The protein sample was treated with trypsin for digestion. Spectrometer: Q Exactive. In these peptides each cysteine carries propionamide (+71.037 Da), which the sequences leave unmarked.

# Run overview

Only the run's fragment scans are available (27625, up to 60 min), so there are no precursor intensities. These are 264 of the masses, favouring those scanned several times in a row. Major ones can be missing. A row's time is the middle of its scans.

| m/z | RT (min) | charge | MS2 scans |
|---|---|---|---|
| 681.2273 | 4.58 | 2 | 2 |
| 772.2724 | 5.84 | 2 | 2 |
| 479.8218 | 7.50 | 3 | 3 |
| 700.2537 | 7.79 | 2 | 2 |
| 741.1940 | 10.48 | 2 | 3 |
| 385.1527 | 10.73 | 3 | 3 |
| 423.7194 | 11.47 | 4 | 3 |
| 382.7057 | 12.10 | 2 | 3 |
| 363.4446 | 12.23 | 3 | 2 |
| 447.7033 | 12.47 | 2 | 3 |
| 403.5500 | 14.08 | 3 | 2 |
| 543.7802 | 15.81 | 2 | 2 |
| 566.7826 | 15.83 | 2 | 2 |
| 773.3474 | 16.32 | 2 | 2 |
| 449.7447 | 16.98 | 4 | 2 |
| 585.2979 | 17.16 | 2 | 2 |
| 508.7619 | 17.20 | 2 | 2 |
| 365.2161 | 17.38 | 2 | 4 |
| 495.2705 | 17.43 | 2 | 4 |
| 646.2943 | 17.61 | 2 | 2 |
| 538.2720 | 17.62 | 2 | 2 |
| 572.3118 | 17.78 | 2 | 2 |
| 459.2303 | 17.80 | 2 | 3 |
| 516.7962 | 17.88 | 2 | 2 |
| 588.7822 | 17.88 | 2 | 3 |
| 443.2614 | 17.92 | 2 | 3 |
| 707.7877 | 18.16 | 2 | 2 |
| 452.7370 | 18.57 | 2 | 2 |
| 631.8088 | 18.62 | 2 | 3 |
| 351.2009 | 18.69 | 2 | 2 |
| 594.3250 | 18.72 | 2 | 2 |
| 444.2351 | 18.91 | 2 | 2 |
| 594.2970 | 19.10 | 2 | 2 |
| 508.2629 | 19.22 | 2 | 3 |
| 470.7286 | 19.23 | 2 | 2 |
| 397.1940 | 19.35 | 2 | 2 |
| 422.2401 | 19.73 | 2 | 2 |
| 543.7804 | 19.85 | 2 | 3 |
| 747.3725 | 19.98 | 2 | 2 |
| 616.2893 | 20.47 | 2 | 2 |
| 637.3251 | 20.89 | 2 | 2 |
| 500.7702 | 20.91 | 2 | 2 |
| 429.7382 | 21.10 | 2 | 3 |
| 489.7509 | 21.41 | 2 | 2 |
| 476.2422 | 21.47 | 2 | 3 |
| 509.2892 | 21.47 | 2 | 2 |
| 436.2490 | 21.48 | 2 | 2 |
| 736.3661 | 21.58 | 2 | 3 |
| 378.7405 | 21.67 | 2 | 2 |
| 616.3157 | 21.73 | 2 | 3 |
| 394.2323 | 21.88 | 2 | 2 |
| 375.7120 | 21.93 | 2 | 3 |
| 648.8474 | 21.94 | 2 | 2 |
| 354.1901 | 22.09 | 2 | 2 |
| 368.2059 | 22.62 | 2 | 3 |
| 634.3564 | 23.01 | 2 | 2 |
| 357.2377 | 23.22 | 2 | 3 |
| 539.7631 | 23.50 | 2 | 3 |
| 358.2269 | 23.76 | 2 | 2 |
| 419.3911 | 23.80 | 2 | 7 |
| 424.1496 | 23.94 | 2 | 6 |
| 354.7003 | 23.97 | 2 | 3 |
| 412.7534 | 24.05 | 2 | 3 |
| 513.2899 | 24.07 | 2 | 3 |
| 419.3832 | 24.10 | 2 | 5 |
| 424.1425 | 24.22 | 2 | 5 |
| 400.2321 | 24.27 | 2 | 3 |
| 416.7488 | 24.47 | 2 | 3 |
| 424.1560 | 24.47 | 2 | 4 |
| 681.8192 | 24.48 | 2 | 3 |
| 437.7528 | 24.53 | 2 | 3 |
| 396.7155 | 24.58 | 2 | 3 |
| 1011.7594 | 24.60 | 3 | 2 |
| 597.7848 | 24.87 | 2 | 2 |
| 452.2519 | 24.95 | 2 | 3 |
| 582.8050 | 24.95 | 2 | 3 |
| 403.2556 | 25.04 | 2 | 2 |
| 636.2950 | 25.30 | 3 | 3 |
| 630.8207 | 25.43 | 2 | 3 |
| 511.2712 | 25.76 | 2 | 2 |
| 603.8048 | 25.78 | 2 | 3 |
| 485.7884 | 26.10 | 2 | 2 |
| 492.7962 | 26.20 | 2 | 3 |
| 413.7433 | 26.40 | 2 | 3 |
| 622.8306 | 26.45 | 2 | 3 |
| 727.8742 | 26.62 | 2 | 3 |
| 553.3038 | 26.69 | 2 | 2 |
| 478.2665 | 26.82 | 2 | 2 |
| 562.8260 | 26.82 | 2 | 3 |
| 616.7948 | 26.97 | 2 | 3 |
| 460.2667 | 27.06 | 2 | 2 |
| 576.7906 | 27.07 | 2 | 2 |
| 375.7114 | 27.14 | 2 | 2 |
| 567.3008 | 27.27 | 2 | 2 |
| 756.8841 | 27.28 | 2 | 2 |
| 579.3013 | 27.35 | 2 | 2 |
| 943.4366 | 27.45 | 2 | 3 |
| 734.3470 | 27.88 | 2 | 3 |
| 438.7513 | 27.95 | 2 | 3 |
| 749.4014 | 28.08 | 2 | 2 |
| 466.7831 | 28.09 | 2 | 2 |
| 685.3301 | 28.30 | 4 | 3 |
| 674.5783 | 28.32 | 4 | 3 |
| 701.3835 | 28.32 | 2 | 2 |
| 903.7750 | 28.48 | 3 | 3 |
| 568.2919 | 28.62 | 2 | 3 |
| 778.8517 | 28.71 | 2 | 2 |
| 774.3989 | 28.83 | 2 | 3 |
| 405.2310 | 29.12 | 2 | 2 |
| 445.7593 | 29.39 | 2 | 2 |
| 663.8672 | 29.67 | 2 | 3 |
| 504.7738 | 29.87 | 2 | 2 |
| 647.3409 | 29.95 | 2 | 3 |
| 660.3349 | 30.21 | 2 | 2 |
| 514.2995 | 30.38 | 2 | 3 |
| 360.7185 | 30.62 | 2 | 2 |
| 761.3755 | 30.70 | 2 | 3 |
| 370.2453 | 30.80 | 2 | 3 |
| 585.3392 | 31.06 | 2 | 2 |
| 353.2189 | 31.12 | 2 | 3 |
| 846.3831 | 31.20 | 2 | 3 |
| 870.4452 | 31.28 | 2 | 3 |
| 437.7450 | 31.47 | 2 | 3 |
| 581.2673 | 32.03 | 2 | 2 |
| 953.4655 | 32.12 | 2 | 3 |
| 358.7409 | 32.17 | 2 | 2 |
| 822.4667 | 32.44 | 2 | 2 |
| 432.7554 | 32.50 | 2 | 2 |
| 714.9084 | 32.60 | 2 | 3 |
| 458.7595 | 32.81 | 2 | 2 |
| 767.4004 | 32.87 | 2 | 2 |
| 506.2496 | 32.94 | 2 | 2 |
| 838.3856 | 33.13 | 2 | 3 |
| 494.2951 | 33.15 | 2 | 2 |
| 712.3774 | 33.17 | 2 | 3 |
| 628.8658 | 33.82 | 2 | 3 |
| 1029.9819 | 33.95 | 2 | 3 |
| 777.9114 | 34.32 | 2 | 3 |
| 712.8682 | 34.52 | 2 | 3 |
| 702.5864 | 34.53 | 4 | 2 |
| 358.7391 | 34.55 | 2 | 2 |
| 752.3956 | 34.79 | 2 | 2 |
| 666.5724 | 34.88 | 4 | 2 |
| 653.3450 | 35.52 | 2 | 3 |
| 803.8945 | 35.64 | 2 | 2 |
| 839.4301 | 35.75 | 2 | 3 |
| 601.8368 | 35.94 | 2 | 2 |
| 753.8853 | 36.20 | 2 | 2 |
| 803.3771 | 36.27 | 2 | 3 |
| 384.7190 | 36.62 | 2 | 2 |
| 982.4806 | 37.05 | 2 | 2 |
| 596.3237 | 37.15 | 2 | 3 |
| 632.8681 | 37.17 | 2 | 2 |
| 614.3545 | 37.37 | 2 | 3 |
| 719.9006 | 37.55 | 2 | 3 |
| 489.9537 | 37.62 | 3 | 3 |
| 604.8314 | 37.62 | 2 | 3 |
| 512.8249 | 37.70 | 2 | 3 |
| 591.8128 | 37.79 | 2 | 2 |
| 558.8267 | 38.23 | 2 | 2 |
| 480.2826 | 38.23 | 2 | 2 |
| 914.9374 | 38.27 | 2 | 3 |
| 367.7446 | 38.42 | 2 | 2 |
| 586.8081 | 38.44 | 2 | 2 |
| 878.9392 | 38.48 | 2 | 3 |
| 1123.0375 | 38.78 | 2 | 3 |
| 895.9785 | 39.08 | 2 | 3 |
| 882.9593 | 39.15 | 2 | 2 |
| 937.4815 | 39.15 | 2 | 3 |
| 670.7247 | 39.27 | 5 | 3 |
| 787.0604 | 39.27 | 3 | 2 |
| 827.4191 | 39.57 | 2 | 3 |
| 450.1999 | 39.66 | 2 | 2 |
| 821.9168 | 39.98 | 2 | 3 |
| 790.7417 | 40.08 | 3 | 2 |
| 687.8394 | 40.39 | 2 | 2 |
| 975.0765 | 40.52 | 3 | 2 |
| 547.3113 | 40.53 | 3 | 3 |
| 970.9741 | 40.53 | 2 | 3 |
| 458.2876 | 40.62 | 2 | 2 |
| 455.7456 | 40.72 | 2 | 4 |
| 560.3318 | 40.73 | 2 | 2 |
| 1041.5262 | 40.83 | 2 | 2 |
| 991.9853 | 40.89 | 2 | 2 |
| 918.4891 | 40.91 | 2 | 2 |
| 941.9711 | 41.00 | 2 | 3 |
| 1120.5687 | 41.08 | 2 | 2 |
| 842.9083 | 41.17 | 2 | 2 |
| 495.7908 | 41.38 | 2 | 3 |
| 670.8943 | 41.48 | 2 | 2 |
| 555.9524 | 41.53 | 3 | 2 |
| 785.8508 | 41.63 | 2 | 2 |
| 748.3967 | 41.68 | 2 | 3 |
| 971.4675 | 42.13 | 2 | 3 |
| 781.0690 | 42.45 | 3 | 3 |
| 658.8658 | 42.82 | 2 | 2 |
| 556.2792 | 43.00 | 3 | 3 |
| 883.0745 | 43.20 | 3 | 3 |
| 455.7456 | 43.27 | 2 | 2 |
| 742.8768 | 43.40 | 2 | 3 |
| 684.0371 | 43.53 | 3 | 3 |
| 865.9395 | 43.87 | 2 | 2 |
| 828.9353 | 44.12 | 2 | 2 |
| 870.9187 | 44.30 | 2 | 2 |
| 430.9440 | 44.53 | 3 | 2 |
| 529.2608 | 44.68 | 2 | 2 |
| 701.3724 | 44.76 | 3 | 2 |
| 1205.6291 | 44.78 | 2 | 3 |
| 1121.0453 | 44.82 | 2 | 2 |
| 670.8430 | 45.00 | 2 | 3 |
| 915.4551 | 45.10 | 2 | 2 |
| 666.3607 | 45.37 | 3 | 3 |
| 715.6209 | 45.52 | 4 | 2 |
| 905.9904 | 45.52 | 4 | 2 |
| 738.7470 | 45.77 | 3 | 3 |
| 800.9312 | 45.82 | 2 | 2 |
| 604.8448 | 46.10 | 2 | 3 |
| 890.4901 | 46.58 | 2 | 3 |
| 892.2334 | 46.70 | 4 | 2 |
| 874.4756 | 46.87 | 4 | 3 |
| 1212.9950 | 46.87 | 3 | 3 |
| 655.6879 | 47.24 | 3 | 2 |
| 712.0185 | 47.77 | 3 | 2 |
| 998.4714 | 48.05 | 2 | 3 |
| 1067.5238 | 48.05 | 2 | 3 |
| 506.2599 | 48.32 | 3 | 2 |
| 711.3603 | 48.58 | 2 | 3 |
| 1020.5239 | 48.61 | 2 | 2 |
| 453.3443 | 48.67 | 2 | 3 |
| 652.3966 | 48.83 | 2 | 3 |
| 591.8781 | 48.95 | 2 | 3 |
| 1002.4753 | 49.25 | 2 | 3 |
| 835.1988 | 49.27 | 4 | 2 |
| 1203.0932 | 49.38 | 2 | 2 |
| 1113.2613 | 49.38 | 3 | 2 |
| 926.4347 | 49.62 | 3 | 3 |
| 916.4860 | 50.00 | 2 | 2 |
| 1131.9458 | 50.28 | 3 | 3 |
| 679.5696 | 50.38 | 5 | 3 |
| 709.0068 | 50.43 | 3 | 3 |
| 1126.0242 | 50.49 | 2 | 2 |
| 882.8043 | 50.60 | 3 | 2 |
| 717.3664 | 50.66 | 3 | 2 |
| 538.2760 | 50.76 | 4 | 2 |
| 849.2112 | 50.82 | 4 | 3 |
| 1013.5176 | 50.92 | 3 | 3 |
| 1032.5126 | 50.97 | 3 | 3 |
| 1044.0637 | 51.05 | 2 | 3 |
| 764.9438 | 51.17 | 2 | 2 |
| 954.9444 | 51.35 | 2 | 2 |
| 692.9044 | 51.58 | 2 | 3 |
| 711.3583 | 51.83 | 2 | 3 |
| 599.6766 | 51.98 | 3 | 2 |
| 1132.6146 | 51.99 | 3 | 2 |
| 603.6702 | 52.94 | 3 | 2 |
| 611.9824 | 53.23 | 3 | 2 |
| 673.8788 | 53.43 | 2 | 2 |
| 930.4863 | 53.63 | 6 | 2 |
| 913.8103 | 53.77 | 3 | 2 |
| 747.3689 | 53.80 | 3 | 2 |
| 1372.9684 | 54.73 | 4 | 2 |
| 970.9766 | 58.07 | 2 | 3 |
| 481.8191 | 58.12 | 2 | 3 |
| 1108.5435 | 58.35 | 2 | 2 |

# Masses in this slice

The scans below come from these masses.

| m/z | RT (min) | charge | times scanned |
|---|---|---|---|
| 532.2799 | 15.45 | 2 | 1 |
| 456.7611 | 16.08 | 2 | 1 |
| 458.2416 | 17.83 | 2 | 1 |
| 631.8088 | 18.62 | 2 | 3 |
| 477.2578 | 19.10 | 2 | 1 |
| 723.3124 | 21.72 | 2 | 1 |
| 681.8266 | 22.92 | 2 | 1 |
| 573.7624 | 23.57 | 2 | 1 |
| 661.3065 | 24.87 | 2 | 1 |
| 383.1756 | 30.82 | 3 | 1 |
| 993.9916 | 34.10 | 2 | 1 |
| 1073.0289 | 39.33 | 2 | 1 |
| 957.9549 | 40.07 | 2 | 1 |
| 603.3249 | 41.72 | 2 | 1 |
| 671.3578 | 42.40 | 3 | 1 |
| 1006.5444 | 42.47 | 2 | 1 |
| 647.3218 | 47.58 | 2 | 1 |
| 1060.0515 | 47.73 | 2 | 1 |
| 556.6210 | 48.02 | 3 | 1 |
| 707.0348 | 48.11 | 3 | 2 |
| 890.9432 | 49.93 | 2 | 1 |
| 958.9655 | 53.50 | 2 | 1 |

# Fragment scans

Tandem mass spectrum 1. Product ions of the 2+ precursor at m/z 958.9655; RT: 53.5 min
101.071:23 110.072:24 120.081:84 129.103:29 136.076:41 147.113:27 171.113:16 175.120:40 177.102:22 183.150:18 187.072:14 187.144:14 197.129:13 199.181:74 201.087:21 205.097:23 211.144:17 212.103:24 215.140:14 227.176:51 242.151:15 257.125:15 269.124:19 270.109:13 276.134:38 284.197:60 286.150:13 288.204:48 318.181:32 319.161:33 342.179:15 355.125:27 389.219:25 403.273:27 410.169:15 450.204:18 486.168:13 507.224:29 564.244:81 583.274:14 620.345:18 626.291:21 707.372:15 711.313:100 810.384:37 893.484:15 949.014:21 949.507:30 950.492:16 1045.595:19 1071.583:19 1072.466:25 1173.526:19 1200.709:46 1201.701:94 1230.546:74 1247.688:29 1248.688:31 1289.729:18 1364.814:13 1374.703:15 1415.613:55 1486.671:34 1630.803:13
Ranking:
1. LLGFAGQGTDFVFGGMGDK, 0.99
Marked peaks: y1 = 147.113; y3 = 319.161; y4 = 450.204; y5 = 507.224; y6 = 564.244; y7 = 711.313; y8 = 810.384; y10 = 1072.466; y11 = 1173.526; y12 = 1230.546; y14 = 1415.613; y15 = 1486.671; b2 = 227.176; b3 = 284.197; y1-H2O = 129.103; a2 = 199.181; internal LG = 171.113; internal GF-CO = 177.102; internal GF = 205.097; internal AGQ = 257.125; internal GFA = 276.134; internal LGF = 318.181; internal LGFA = 389.219; Q immonium = 101.071; F immonium = 120.081

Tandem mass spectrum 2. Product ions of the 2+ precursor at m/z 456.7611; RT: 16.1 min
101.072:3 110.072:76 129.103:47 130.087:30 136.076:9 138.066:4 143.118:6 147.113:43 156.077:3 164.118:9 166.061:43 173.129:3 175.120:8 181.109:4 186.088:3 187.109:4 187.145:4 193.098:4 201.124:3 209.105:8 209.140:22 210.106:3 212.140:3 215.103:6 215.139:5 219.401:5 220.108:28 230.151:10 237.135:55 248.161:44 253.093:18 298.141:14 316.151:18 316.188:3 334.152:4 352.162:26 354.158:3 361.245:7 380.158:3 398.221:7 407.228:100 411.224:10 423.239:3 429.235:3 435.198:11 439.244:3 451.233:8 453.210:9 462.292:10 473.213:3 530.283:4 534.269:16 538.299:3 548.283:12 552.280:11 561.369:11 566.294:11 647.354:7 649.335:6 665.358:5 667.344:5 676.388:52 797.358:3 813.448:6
Ranking:
1. VHTDVLTK, 0.50
2. VHDTVLTK, 0.40
The peaks leave doubt about the order of one residue pair.
Marked peaks, assuming the first: y1 = 147.113; y2 = 248.161; y3 = 361.245; y6 = 676.388; y7 = 813.448; y7^2 = 407.228; b2 = 237.135; b4 = 453.210; b5 = 552.280; b6 = 665.358; y1-H2O = 129.103; y1-NH3 = 130.087; y2-H2O = 230.151; y7-H2O^2 = 398.221; b4-H2O = 435.198; b5-H2O = 534.269; b6-H2O = 647.354; a2 = 209.140; internal DV-CO = 187.109; internal LT-CO = 187.145; internal DV = 215.103; internal LT = 215.139; internal TDV-H2O = 298.141; internal TDV = 316.151; internal TDVL = 429.235; H immonium = 110.072

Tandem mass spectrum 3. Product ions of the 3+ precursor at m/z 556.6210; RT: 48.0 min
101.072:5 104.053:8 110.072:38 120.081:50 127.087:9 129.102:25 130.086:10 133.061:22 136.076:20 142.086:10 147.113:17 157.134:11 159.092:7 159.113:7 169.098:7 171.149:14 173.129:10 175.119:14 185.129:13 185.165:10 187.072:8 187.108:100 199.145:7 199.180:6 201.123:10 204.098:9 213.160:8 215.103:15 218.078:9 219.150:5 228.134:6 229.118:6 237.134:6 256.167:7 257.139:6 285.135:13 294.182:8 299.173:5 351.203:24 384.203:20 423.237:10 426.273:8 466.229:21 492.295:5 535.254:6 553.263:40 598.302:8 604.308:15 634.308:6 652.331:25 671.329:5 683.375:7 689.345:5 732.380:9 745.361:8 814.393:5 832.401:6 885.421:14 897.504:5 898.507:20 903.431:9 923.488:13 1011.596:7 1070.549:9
Ranking:
1. DVFVHFSAIVSDGFK, 0.99
Marked peaks: y1 = 147.113; y2 = 294.182; y3 = 351.203; y4 = 466.229; y5 = 553.263; y6 = 652.331; y9 = 923.488; y10 = 1070.549; y11^2 = 604.308; b2 = 215.103; b5 = 598.302; b6 = 745.361; b7 = 832.401; b8 = 903.431; y1-H2O = 129.102; y1-NH3 = 130.086; y5-H2O = 535.254; b7-H2O = 814.393; b8-H2O = 885.421; a2 = 187.108; internal AI-CO = 157.134; internal AI = 185.129; internal IV-CO = 185.165; internal IV = 213.160; internal VH = 237.134; internal HF-CO = 257.139; internal HF = 285.135; internal FVH = 384.203; H immonium = 110.072; F immonium = 120.081

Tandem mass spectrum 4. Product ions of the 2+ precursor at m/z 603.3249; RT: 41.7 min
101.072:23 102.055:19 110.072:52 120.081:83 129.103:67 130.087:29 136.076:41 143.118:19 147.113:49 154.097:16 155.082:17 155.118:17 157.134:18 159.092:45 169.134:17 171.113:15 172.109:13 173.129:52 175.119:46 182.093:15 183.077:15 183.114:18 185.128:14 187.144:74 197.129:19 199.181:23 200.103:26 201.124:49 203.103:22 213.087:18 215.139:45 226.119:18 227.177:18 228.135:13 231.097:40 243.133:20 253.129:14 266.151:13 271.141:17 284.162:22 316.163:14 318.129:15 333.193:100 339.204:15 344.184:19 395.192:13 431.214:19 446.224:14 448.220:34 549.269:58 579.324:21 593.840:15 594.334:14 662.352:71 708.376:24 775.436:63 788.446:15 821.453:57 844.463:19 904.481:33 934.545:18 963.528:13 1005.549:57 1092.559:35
Ranking:
1. LSTEILTDWK, 0.99
Marked peaks: y1 = 147.113; y2 = 333.193; y3 = 448.220; y4 = 549.269; y5 = 662.352; y6 = 775.436; y7 = 904.481; y9 = 1092.559; b2 = 201.124; b4 = 431.214; y1-H2O = 129.103; y1-NH3 = 130.087; y2-NH3 = 316.163; b2-H2O = 183.114; b3-H2O = 284.162; a2 = 173.129; internal STE = 318.129; internal TEI = 344.184; E immonium = 102.055; W immonium = 159.092

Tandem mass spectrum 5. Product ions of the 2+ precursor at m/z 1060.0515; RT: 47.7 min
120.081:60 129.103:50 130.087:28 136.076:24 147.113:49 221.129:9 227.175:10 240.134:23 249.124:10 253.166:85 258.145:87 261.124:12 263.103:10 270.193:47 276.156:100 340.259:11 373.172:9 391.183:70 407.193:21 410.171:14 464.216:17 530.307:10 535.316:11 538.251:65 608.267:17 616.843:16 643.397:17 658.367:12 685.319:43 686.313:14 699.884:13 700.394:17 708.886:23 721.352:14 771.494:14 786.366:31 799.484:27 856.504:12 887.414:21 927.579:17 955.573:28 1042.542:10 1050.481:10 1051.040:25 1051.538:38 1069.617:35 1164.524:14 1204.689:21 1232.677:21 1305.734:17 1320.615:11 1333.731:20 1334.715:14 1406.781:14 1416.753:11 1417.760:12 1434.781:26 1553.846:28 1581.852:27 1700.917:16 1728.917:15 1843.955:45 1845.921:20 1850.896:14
Ranking:
1. LRPYLGVGVNYTTFFDEK, 0.99
Marked peaks: y1 = 147.113; y2 = 276.156; y3 = 391.183; y4 = 538.251; y5 = 685.319; y6 = 786.366; y7 = 887.414; y8 = 1050.481; y9 = 1164.524; y11 = 1320.615; b2 = 270.193; b4 = 530.307; b5 = 643.397; b7 = 799.484; b8 = 856.504; b9 = 955.573; b10 = 1069.617; b10^2 = 535.316; b11 = 1232.677; b11^2 = 616.843; b12 = 1333.731; b13 = 1434.781; b14 = 1581.852; b15 = 1728.917; b16 = 1843.955; y1-H2O = 129.103; y1-NH3 = 130.087; y2-H2O = 258.145; y3-H2O = 373.172; b2-NH3 = 253.166; b12-H2O^2 = 658.367; b13-H2O = 1416.753; b13-NH3 = 1417.760; b13-H2O^2 = 708.886; a7 = 771.494; a9 = 927.579; a11 = 1204.689; a12 = 1305.734; a13 = 1406.781; a14 = 1553.846; a15 = 1700.917; parent-H2O^2 = 1051.040; parent-NH3^2 = 1051.538; internal TF-CO = 221.129; internal TF = 249.124; internal PY = 261.124; internal FD = 263.103; internal FFD = 410.171; F immonium = 120.081; Y immonium = 136.076

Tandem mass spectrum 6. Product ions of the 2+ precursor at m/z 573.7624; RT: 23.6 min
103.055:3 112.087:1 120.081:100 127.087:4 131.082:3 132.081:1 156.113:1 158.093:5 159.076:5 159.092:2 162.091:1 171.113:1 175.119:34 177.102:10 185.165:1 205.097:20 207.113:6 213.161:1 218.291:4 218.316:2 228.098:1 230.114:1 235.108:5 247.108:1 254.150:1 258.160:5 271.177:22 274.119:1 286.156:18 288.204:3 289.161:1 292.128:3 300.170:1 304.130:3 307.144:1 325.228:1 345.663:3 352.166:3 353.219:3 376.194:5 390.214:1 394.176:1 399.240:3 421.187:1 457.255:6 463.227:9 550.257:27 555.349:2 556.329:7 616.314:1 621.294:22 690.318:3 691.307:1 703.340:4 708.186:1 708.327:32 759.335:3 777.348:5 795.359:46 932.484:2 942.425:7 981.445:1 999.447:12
Ranking:
1. FGFSSASSSGGR, 0.99
Marked peaks: y1 = 175.119; y3 = 289.161; y4 = 376.194; y5 = 463.227; y6 = 550.257; y7 = 621.294; y8 = 708.327; y9 = 795.359; y10 = 942.425; y11 = 999.447; b2 = 205.097; b3 = 352.166; y1-NH3 = 158.093; y8-H2O = 690.318; y8-NH3 = 691.307; y8-H2O^2 = 345.663; y9-H2O = 777.348; y11-H2O = 981.445; b4-H2O = 421.187; a2 = 177.102; internal SA-CO = 131.082; internal SA = 159.076; internal FS-CO = 207.113; internal FS = 235.108; internal GFS-H2O = 274.119; internal GFS = 292.128; R-NH3 immonium = 112.087; F immonium = 120.081

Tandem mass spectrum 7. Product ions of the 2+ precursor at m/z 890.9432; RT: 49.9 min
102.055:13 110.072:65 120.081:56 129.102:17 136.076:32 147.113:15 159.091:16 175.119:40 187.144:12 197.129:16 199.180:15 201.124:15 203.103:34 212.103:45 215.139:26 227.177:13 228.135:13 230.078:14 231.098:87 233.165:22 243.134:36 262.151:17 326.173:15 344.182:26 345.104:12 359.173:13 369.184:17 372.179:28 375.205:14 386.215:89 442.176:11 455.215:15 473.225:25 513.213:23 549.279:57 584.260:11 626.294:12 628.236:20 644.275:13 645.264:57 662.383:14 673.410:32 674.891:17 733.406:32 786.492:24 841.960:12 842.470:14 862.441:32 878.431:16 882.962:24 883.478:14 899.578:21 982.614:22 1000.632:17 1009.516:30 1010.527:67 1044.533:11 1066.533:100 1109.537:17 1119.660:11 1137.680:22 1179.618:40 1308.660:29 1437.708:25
Ranking:
1. TELEELGFEALYPNR, 0.99
Marked peaks: y1 = 175.119; y3 = 386.215; y4 = 549.279; y6 = 733.406; y7 = 862.441; y8 = 1009.516; y9 = 1066.533; y10 = 1179.618; y11 = 1308.660; y12 = 1437.708; b2 = 231.098; b3 = 344.182; b4 = 473.225; y3-NH3 = 369.184; b3-H2O = 326.173; b4-H2O = 455.215; b5-H2O = 584.260; a2 = 203.103; internal PN = 212.103; internal EL-CO = 215.139; internal EL = 243.134; internal ELE = 372.179; E immonium = 102.055; F immonium = 120.081; Y immonium = 136.076

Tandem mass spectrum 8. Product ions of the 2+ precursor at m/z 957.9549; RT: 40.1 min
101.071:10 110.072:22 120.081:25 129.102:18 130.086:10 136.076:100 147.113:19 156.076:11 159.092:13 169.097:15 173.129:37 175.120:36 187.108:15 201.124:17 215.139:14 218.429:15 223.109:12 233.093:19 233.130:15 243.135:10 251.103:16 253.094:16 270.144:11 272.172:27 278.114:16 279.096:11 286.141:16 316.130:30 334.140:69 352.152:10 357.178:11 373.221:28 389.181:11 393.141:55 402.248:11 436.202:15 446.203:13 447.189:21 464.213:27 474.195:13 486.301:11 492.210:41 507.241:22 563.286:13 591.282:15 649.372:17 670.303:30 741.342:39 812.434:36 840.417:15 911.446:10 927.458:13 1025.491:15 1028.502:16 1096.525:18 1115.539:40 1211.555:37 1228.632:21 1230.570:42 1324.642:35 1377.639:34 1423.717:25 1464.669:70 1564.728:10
Ranking:
1. GGYDVVIDANAVAYADSSK, 0.90
Marked peaks: y1 = 147.113; y4 = 436.202; y5 = 507.241; y6 = 670.303; y7 = 741.342; y8 = 840.417; y9 = 911.446; y10 = 1025.491; y11 = 1096.525; y12 = 1211.555; y13 = 1324.642; y14 = 1423.717; b3 = 278.114; b4 = 393.141; b5 = 492.210; b6 = 591.282; y1-H2O = 129.102; y1-NH3 = 130.086; b5-H2O = 474.195; a5 = 464.213; a6 = 563.286; Y immonium = 136.076

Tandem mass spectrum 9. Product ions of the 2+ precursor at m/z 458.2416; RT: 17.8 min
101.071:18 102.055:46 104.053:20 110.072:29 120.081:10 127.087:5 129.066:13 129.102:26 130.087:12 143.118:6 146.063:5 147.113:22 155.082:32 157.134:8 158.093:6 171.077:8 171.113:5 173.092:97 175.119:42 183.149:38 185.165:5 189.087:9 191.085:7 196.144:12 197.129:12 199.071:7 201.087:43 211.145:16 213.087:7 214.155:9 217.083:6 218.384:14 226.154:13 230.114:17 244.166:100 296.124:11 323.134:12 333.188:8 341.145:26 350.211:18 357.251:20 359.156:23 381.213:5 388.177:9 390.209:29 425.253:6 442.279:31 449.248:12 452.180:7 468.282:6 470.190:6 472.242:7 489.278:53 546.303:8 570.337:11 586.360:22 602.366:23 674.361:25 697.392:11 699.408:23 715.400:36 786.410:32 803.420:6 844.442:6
Ranking:
1. AEETQLPK, 0.99
Marked peaks: y1 = 147.113; y2 = 244.166; y3 = 357.251; y5 = 586.360; y6 = 715.400; y7 = 844.442; b2 = 201.087; y1-H2O = 129.102; y1-NH3 = 130.087; y2-H2O = 226.154; y4-NH3 = 468.282; y6-H2O = 697.392; a2 = 173.092; internal ETQ-H2O = 341.145; internal ETQ = 359.156; internal ETQL = 472.242; Q immonium = 101.071; E immonium = 102.055

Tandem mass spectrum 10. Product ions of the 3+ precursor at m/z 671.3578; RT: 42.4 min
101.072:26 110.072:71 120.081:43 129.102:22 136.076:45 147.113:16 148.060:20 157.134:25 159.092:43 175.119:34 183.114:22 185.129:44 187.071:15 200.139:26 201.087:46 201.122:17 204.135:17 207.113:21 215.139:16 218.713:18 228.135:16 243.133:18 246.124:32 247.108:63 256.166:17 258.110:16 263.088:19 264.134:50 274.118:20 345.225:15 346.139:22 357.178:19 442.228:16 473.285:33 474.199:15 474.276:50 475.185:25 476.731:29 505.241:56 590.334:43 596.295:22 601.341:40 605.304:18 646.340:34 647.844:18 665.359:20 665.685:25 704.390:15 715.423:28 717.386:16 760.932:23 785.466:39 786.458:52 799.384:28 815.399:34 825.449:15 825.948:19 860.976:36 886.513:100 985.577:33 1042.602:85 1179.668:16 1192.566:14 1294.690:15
Ranking:
1. QYAEIIDHGVTLAQQVAR, 0.99
Marked peaks: y1 = 175.119; y3 = 345.225; y4 = 473.285; y5 = 601.341; y7 = 785.466; y8 = 886.513; y9 = 985.577; y10 = 1042.602; y11 = 1179.668; y11^2 = 590.334; y12 = 1294.690; y12^2 = 647.844; y13^2 = 704.390; y14^2 = 760.932; y15^2 = 825.449; y16^2 = 860.976; b2-H2O = 274.118; b3-NH3 = 346.139; b4-H2O = 474.199; b4-NH3 = 475.185; b7-H2O = 815.399; b8-H2O^2 = 476.731; b9-H2O^2 = 505.241; a1 = 101.072; a2 = 264.134; parent-H2O^3 = 665.359; parent-NH3^3 = 665.685; internal LA-CO = 157.134; internal VT-H2O = 183.114; internal LA = 185.129; internal QV-CO = 200.139; internal AE = 201.087; internal VT = 201.122; internal TL = 215.139; internal QV = 228.135; internal EI = 243.133; H immonium = 110.072; Y immonium = 136.076; y15^2 13C = 825.948

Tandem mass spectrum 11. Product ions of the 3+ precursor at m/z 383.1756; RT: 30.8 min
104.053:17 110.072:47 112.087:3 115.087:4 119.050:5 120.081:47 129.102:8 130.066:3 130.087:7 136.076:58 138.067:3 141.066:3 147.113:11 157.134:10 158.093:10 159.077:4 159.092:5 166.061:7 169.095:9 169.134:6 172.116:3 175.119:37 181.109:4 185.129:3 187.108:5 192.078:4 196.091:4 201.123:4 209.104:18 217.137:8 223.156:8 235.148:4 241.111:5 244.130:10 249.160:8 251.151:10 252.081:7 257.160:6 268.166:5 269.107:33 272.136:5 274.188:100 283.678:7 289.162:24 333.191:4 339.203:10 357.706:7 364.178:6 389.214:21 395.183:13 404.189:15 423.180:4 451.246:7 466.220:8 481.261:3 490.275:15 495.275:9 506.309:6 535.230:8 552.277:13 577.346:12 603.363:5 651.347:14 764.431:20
Ranking:
1. AHWAFMDNR, 0.99
Marked peaks: y1 = 175.119; y2 = 289.162; y3 = 404.189; y4 = 535.230; b2 = 209.104; b3 = 395.183; b4 = 466.220; y1-NH3 = 158.093; y2-NH3 = 272.136; a2 = 181.109; M immonium = 104.053; H immonium = 110.072; R-NH3 immonium = 112.087; F immonium = 120.081; W immonium = 159.092
Probable second peptide in the scan: LMHLVYDVR (3+, m/z 382.54): y2 = 274.188; y3 = 389.214; b4 = 495.275; y4 = 552.277; y5 = 651.347; y6 = 764.431

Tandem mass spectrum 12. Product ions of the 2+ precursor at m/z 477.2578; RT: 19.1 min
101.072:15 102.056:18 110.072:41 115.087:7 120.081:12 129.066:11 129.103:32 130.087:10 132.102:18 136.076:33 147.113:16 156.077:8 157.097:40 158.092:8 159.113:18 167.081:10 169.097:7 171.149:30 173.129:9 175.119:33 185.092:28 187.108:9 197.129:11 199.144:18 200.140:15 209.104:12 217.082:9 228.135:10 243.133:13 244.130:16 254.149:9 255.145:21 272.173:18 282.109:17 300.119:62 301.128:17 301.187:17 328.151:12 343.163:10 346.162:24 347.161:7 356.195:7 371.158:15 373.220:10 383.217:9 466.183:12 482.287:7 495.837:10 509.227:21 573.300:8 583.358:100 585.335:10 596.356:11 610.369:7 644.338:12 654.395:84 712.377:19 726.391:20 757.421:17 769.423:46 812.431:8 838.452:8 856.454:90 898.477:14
Ranking:
1. PSDAPLTPR, 0.99
Marked peaks: y1 = 175.119; y2 = 272.173; y3 = 373.220; y5 = 583.358; y6 = 654.395; y7 = 769.423; y8 = 856.454; b2 = 185.092; b3 = 300.119; b4 = 371.158; y1-NH3 = 158.092; y2-NH3 = 255.145; y3-NH3 = 356.195; y8-H2O = 838.452; b2-H2O = 167.081; b3-H2O = 282.109; a2 = 157.097; a4 = 343.163; internal AP = 169.097

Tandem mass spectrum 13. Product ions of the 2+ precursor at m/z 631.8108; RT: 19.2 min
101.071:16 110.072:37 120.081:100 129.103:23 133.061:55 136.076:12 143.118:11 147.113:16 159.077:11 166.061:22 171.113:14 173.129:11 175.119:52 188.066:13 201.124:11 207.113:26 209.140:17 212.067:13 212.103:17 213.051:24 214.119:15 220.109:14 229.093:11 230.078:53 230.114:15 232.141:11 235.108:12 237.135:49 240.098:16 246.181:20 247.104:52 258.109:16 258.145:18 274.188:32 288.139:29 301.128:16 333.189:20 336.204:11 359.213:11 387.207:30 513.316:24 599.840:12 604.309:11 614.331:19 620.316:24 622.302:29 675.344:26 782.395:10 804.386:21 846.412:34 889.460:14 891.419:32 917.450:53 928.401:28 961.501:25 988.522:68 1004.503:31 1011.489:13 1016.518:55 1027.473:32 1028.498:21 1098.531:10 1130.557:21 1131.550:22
Ranking:
1. FSTQRPEAVNN, 0.99
Marked peaks: y1 = 133.061; y2 = 247.104; b2 = 235.108; b5 = 620.316; b7 = 846.412; b8 = 917.450; b9 = 1016.518; b10 = 1130.557; y2-H2O = 229.093; y2-NH3 = 230.078; y9-NH3 = 1011.489; a2 = 207.113; a9 = 988.522; Q immonium = 101.071; F immonium = 120.081; b10 13C = 1131.550

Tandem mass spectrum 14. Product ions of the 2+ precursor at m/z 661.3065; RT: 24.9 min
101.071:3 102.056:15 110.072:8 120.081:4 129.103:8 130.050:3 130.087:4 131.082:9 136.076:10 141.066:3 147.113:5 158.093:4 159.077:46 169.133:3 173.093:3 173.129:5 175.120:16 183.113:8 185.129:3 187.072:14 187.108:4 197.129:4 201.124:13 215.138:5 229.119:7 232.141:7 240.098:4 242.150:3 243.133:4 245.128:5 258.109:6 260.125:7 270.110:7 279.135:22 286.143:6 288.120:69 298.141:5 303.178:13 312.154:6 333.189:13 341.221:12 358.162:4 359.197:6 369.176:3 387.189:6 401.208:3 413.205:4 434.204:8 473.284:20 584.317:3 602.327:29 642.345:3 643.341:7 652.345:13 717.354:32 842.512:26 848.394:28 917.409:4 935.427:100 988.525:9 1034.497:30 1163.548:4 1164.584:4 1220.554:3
Ranking:
1. TGEVSMDEGIAGR, 0.99
Marked peaks: y1 = 175.120; y2 = 232.141; y3 = 303.178; y5 = 473.284; y6 = 602.327; y7 = 717.354; y8 = 848.394; y9 = 935.427; y10 = 1034.497; y11 = 1163.548; y12 = 1220.554; b2 = 159.077; b3 = 288.120; b4 = 387.189; y1-NH3 = 158.093; y6-H2O = 584.317; y9-H2O = 917.409; b2-H2O = 141.066; b3-H2O = 270.110; b4-H2O = 369.176; a2 = 131.082; a3 = 260.125; internal IA = 185.129; internal GE = 187.072; internal VS = 187.108; internal EV-CO = 201.124; internal EV = 229.119; internal GIA = 242.150; internal GEV = 286.143; E immonium = 102.056

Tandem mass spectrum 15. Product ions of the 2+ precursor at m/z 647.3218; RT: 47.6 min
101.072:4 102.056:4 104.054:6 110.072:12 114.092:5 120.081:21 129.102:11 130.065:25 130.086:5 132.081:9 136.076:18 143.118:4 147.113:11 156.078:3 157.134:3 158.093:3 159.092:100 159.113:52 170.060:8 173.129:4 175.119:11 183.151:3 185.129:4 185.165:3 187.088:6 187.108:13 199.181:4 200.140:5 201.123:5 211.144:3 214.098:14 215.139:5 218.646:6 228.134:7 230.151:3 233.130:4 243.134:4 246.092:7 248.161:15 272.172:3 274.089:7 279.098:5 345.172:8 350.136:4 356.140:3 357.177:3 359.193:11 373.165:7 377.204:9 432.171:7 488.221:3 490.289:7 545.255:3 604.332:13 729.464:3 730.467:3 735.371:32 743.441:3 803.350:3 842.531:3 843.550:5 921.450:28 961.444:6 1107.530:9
Ranking:
1. SVWWMNIETK, 0.99
Marked peaks: y1 = 147.113; y2 = 248.161; y3 = 377.204; y4 = 490.289; y5 = 604.332; y6 = 735.371; y7 = 921.450; y8 = 1107.530; b2 = 187.108; y1-H2O = 129.102; y1-NH3 = 130.086; y2-H2O = 230.151; y3-H2O = 359.193; a2 = 159.113; internal NI-CO = 200.140; internal IE-CO = 215.139; internal NI = 228.134; internal IE = 243.134; internal MN = 246.092; internal WW-CO = 345.172; internal NIE = 357.177; internal WW = 373.165; internal WMN = 432.171; internal MNIE = 488.221; internal WMNI = 545.255; E immonium = 102.056; M immonium = 104.054; W immonium = 159.092

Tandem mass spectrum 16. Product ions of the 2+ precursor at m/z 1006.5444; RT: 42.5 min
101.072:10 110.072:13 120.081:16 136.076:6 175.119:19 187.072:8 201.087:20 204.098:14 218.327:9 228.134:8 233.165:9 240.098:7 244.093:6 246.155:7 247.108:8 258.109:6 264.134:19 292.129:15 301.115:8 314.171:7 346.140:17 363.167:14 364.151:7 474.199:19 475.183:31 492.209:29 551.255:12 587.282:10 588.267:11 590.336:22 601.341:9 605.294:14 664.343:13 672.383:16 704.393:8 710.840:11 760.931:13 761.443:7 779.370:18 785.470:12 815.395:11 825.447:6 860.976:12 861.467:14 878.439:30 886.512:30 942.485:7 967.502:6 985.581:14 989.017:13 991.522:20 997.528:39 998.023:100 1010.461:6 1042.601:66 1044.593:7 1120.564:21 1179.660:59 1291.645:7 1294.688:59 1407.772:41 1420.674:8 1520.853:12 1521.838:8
The same neutral mass as scan 10, at another charge and at about the same time. Recurring here: that scan's y10, y11, y11^2, y12, y13^2, y14^2, y15^2 and y16^2.
Ranking:
1. QYAEIIDHGVTLAQQVAR, 0.90
Marked peaks: y1 = 175.119; y2 = 246.155; y5 = 601.341; y6 = 672.383; y7 = 785.470; y8 = 886.512; y9 = 985.581; y10 = 1042.601; y11 = 1179.660; y11^2 = 590.336; y12 = 1294.688; y13 = 1407.772; y13^2 = 704.393; y14 = 1520.853; y14^2 = 760.931; y15^2 = 825.447; y16^2 = 860.976; b2 = 292.129; b3 = 363.167; b4 = 492.209; b5 = 605.294; b3-NH3 = 346.140; b4-H2O = 474.199; b4-NH3 = 475.183; b5-H2O = 587.282; b5-NH3 = 588.267; b7-H2O = 815.395; b9-NH3 = 1010.461; a1 = 101.072; a2 = 264.134; parent-H2O^2 = 997.528; parent-NH3^2 = 998.023; internal AE = 201.087; internal QV = 228.134; internal AEI = 314.171; internal YAE = 364.151; H immonium = 110.072; Y immonium = 136.076

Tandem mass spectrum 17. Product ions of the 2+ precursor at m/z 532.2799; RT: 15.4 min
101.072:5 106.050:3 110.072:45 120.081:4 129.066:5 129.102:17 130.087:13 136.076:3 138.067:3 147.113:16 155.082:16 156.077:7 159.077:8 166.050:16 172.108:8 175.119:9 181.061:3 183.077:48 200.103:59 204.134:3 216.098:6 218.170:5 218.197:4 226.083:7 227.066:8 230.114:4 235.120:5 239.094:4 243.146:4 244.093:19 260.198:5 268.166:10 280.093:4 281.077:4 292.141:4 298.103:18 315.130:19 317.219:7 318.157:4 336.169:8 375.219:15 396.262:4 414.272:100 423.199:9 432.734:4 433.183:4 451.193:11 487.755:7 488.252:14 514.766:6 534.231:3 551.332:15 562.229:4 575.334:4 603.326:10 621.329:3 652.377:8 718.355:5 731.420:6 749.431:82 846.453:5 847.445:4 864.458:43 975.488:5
Ranking:
1. AQDPTHPGIK, 0.99
Marked peaks: y1 = 147.113; y2 = 260.198; y3 = 317.219; y4 = 414.272; y5 = 551.332; y6 = 652.377; y7 = 749.431; y7^2 = 375.219; y8 = 864.458; y8^2 = 432.734; b2 = 200.103; b3 = 315.130; y1-H2O = 129.102; y1-NH3 = 130.087; y4-H2O = 396.262; y7-H2O = 731.420; y8-H2O = 846.453; y9-NH3 = 975.488; y9-H2O^2 = 487.755; y9-NH3^2 = 488.252; b2-NH3 = 183.077; b3-NH3 = 298.103; a2 = 172.108; internal PG = 155.082; internal QD-CO = 216.098; internal HP = 235.120; internal QD = 244.093; internal PGI = 268.166; internal HPG = 292.141; internal PTH-H2O = 318.157; internal PTH = 336.169; internal DPTH = 451.193; internal PTHPGI = 603.326; Q immonium = 101.072; H immonium = 110.072

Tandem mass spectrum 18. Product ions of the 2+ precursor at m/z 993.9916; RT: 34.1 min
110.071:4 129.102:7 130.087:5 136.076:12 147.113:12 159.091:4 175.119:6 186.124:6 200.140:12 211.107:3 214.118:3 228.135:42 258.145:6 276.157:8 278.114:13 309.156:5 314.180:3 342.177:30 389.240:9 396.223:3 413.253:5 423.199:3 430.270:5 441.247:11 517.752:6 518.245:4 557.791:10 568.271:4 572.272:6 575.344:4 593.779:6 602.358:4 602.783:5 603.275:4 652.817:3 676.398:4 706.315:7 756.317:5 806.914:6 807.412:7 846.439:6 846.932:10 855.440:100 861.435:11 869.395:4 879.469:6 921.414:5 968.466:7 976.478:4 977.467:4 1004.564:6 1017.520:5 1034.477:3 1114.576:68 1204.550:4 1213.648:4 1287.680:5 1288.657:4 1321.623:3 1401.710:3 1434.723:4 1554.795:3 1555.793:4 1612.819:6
Ranking:
1. YNPPNGGPADTNLTSVIEK, 0.99
Marked peaks: y1 = 147.113; y2 = 276.157; y3 = 389.240; y5 = 575.344; y9 = 1004.564; y12 = 1287.680; y16 = 1612.819; y16^2 = 806.914; y17^2 = 855.440; b2 = 278.114; y1-H2O = 129.102; y1-NH3 = 130.087; y2-H2O = 258.145; y17-H2O^2 = 846.439; y17-NH3^2 = 846.932; internal NPP = 309.156; internal NPPN = 423.199; Y immonium = 136.076; y16^2 13C = 807.412

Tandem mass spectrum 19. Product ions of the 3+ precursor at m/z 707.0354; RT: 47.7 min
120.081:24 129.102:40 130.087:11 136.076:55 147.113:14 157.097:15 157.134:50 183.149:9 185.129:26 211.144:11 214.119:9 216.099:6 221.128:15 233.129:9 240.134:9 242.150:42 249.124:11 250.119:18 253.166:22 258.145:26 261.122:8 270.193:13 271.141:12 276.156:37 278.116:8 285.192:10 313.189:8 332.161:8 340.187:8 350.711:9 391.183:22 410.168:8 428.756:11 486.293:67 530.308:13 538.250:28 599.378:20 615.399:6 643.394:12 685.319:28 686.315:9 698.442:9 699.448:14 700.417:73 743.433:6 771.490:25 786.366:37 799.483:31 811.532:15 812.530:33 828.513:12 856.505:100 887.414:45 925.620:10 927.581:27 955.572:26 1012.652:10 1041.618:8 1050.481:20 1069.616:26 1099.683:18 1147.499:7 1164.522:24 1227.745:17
The same neutral mass as scan 5, in a different charge state and at about the same time. Recurring here: that scan's y2, y3, y4, y5, y6, y7, y8 and y9.
Ranking:
1. LRPYLGVGVNYTTFFDEK, 0.99
Marked peaks: y1 = 147.113; y2 = 276.156; y3 = 391.183; y4 = 538.250; y5 = 685.319; y6 = 786.366; y7 = 887.414; y8 = 1050.481; y9 = 1164.522; b2 = 270.193; b4 = 530.308; b5 = 643.394; b6 = 700.417; b6^2 = 350.711; b7 = 799.483; b8 = 856.505; b8^2 = 428.756; b9 = 955.572; b10 = 1069.616; y1-H2O = 129.102; y1-NH3 = 130.087; y2-H2O = 258.145; y9-NH3 = 1147.499; b2-NH3 = 253.166; a5 = 615.399; a7 = 771.490; a8 = 828.513; a9 = 927.581; a10 = 1041.618; internal GV = 157.097; internal VN = 214.119; internal TF-CO = 221.128; internal PY-CO = 233.129; internal TF = 249.124; internal NY-CO = 250.119; internal PY = 261.122; internal GVN = 271.141; internal NY = 278.116; internal FFD = 410.168; F immonium = 120.081; Y immonium = 136.076
Probable second peptide in the scan: ALGASSILVLPIEK (2+, m/z 705.94): b2 = 185.129; b3 = 242.150; b4 = 313.189; y4 = 486.293; y5 = 599.378; y6 = 698.442; y7 = 811.532

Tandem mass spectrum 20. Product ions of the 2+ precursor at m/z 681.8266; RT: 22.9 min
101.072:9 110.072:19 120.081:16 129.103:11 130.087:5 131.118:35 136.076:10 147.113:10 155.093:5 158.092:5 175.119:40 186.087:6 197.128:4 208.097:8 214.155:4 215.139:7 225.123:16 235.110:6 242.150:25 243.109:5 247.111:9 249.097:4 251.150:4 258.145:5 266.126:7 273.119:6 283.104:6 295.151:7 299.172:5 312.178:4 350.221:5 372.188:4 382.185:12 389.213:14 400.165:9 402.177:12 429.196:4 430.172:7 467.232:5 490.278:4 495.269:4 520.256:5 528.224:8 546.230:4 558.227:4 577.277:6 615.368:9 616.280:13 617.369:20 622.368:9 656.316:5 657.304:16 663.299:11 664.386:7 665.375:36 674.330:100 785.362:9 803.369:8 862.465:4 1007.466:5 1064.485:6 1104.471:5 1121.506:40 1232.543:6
Ranking:
1. IQGGGFEPGMNQK, 0.99
Marked peaks: y1 = 147.113; y3 = 389.213; y4 = 520.256; y5 = 577.277; y6 = 674.330; y7 = 803.369; y9 = 1007.466; y10 = 1064.485; y11 = 1121.506; b2 = 242.150; b3 = 299.172; y1-H2O = 129.103; y1-NH3 = 130.087; y2-NH3 = 258.145; y3-NH3 = 372.188; y6-NH3 = 657.304; y7-H2O = 785.362; y11-NH3 = 1104.471; y12-NH3 = 1232.543; y12-H2O^2 = 616.280; b2-NH3 = 225.123; a2 = 214.155; internal QG-CO = 158.092; internal QG = 186.087; internal NQ = 243.109; internal PGMN = 400.165; internal PGMNQ = 528.224; Q immonium = 101.072; F immonium = 120.081

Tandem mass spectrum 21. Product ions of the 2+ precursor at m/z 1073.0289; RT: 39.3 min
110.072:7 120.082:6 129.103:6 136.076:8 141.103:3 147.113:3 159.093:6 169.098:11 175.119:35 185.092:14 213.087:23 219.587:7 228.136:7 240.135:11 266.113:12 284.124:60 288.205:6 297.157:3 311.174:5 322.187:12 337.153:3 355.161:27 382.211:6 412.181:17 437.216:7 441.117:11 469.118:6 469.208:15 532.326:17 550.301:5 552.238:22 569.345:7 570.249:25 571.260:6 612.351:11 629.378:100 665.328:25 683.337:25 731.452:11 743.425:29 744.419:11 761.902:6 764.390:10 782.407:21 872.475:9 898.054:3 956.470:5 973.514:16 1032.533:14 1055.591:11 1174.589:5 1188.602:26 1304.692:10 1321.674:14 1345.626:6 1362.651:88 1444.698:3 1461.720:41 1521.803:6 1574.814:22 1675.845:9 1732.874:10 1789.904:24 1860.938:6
Ranking:
1. DPAAGGTLVCNTTENPPLFR selected as M+1, 0.99
Marked peaks: y1 = 175.119; y2 = 322.187; y4 = 532.326; y5 = 629.378; y6 = 743.425; y7 = 872.475; y8 = 973.514; y10 = 1188.602; y11 = 1362.651; y12 = 1461.720; y13 = 1574.814; y14 = 1675.845; y15 = 1732.874; y16 = 1789.904; y17 = 1860.938; b2 = 213.087; b3 = 284.124; b4 = 355.161; b5 = 412.181; b6 = 469.208; b7 = 570.249; b8 = 683.337; b9 = 782.407; y5-NH3 = 612.351; y11-NH3 = 1345.626; y12-NH3 = 1444.698; b3-H2O = 266.113; b4-H2O = 337.153; b7-H2O = 552.238; b8-H2O = 665.328; b9-H2O = 764.390; a2 = 185.092; internal PA-CO = 141.103; internal PA = 169.098; internal PAA = 240.135; internal PAAG = 297.157; F immonium = 120.082

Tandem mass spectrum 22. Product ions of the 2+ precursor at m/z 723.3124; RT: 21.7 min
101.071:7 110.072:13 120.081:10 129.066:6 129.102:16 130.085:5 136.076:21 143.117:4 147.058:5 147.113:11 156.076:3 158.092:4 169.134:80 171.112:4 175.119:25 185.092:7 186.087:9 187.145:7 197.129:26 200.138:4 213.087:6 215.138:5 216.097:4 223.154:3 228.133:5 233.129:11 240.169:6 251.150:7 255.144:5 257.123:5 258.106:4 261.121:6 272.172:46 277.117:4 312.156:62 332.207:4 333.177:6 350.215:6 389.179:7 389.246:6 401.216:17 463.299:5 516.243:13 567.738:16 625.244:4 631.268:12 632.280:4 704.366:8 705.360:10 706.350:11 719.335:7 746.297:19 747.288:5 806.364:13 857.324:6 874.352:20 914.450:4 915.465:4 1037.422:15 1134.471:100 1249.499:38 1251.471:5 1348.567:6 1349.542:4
Ranking:
1. PVDPYQDDDEPR, 0.99
Marked peaks: y1 = 175.119; y2 = 272.172; y3 = 401.216; y4 = 516.243; y5 = 631.268; y6 = 746.297; y7 = 874.352; y8 = 1037.422; y9 = 1134.471; y9^2 = 567.738; y10 = 1249.499; y11 = 1348.567; b2 = 197.129; b3 = 312.156; y1-NH3 = 158.092; y2-NH3 = 255.144; y7-NH3 = 857.324; a2 = 169.134; internal DP-CO = 185.092; internal DP = 213.087; internal PY-CO = 233.129; internal PY = 261.121; Q immonium = 101.071; Y immonium = 136.076

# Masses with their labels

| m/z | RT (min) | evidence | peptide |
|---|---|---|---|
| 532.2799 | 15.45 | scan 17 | AQDPTHPGIK |
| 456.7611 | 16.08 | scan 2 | VHTDVLTK (uncertain) |
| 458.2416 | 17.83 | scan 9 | AEETQLPK |
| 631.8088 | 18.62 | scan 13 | FSTQRPEAVNN |
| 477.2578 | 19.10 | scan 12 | PSDAPLTPR |
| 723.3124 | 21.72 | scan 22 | PVDPYQDDDEPR |
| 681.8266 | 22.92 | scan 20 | IQGGGFEPGMNQK |
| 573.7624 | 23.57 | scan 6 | FGFSSASSSGGR |
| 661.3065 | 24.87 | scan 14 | TGEVSMDEGIAGR |
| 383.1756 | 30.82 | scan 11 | AHWAFMDNR |
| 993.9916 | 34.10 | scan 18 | YNPPNGGPADTNLTSVIEK |
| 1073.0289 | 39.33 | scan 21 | DPAAGGTLVCNTTENPPLFR selected as M+1 |
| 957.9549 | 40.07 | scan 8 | GGYDVVIDANAVAYADSSK |
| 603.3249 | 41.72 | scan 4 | LSTEILTDWK |
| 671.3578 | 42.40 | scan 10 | QYAEIIDHGVTLAQQVAR |
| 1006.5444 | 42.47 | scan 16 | QYAEIIDHGVTLAQQVAR |
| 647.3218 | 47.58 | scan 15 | SVWWMNIETK |
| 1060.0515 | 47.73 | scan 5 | LRPYLGVGVNYTTFFDEK |
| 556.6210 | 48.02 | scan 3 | DVFVHFSAIVSDGFK |
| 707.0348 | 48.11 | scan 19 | LRPYLGVGVNYTTFFDEK |
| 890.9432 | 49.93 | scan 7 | TELEELGFEALYPNR |
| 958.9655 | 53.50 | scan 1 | LLGFAGQGTDFVFGGMGDK |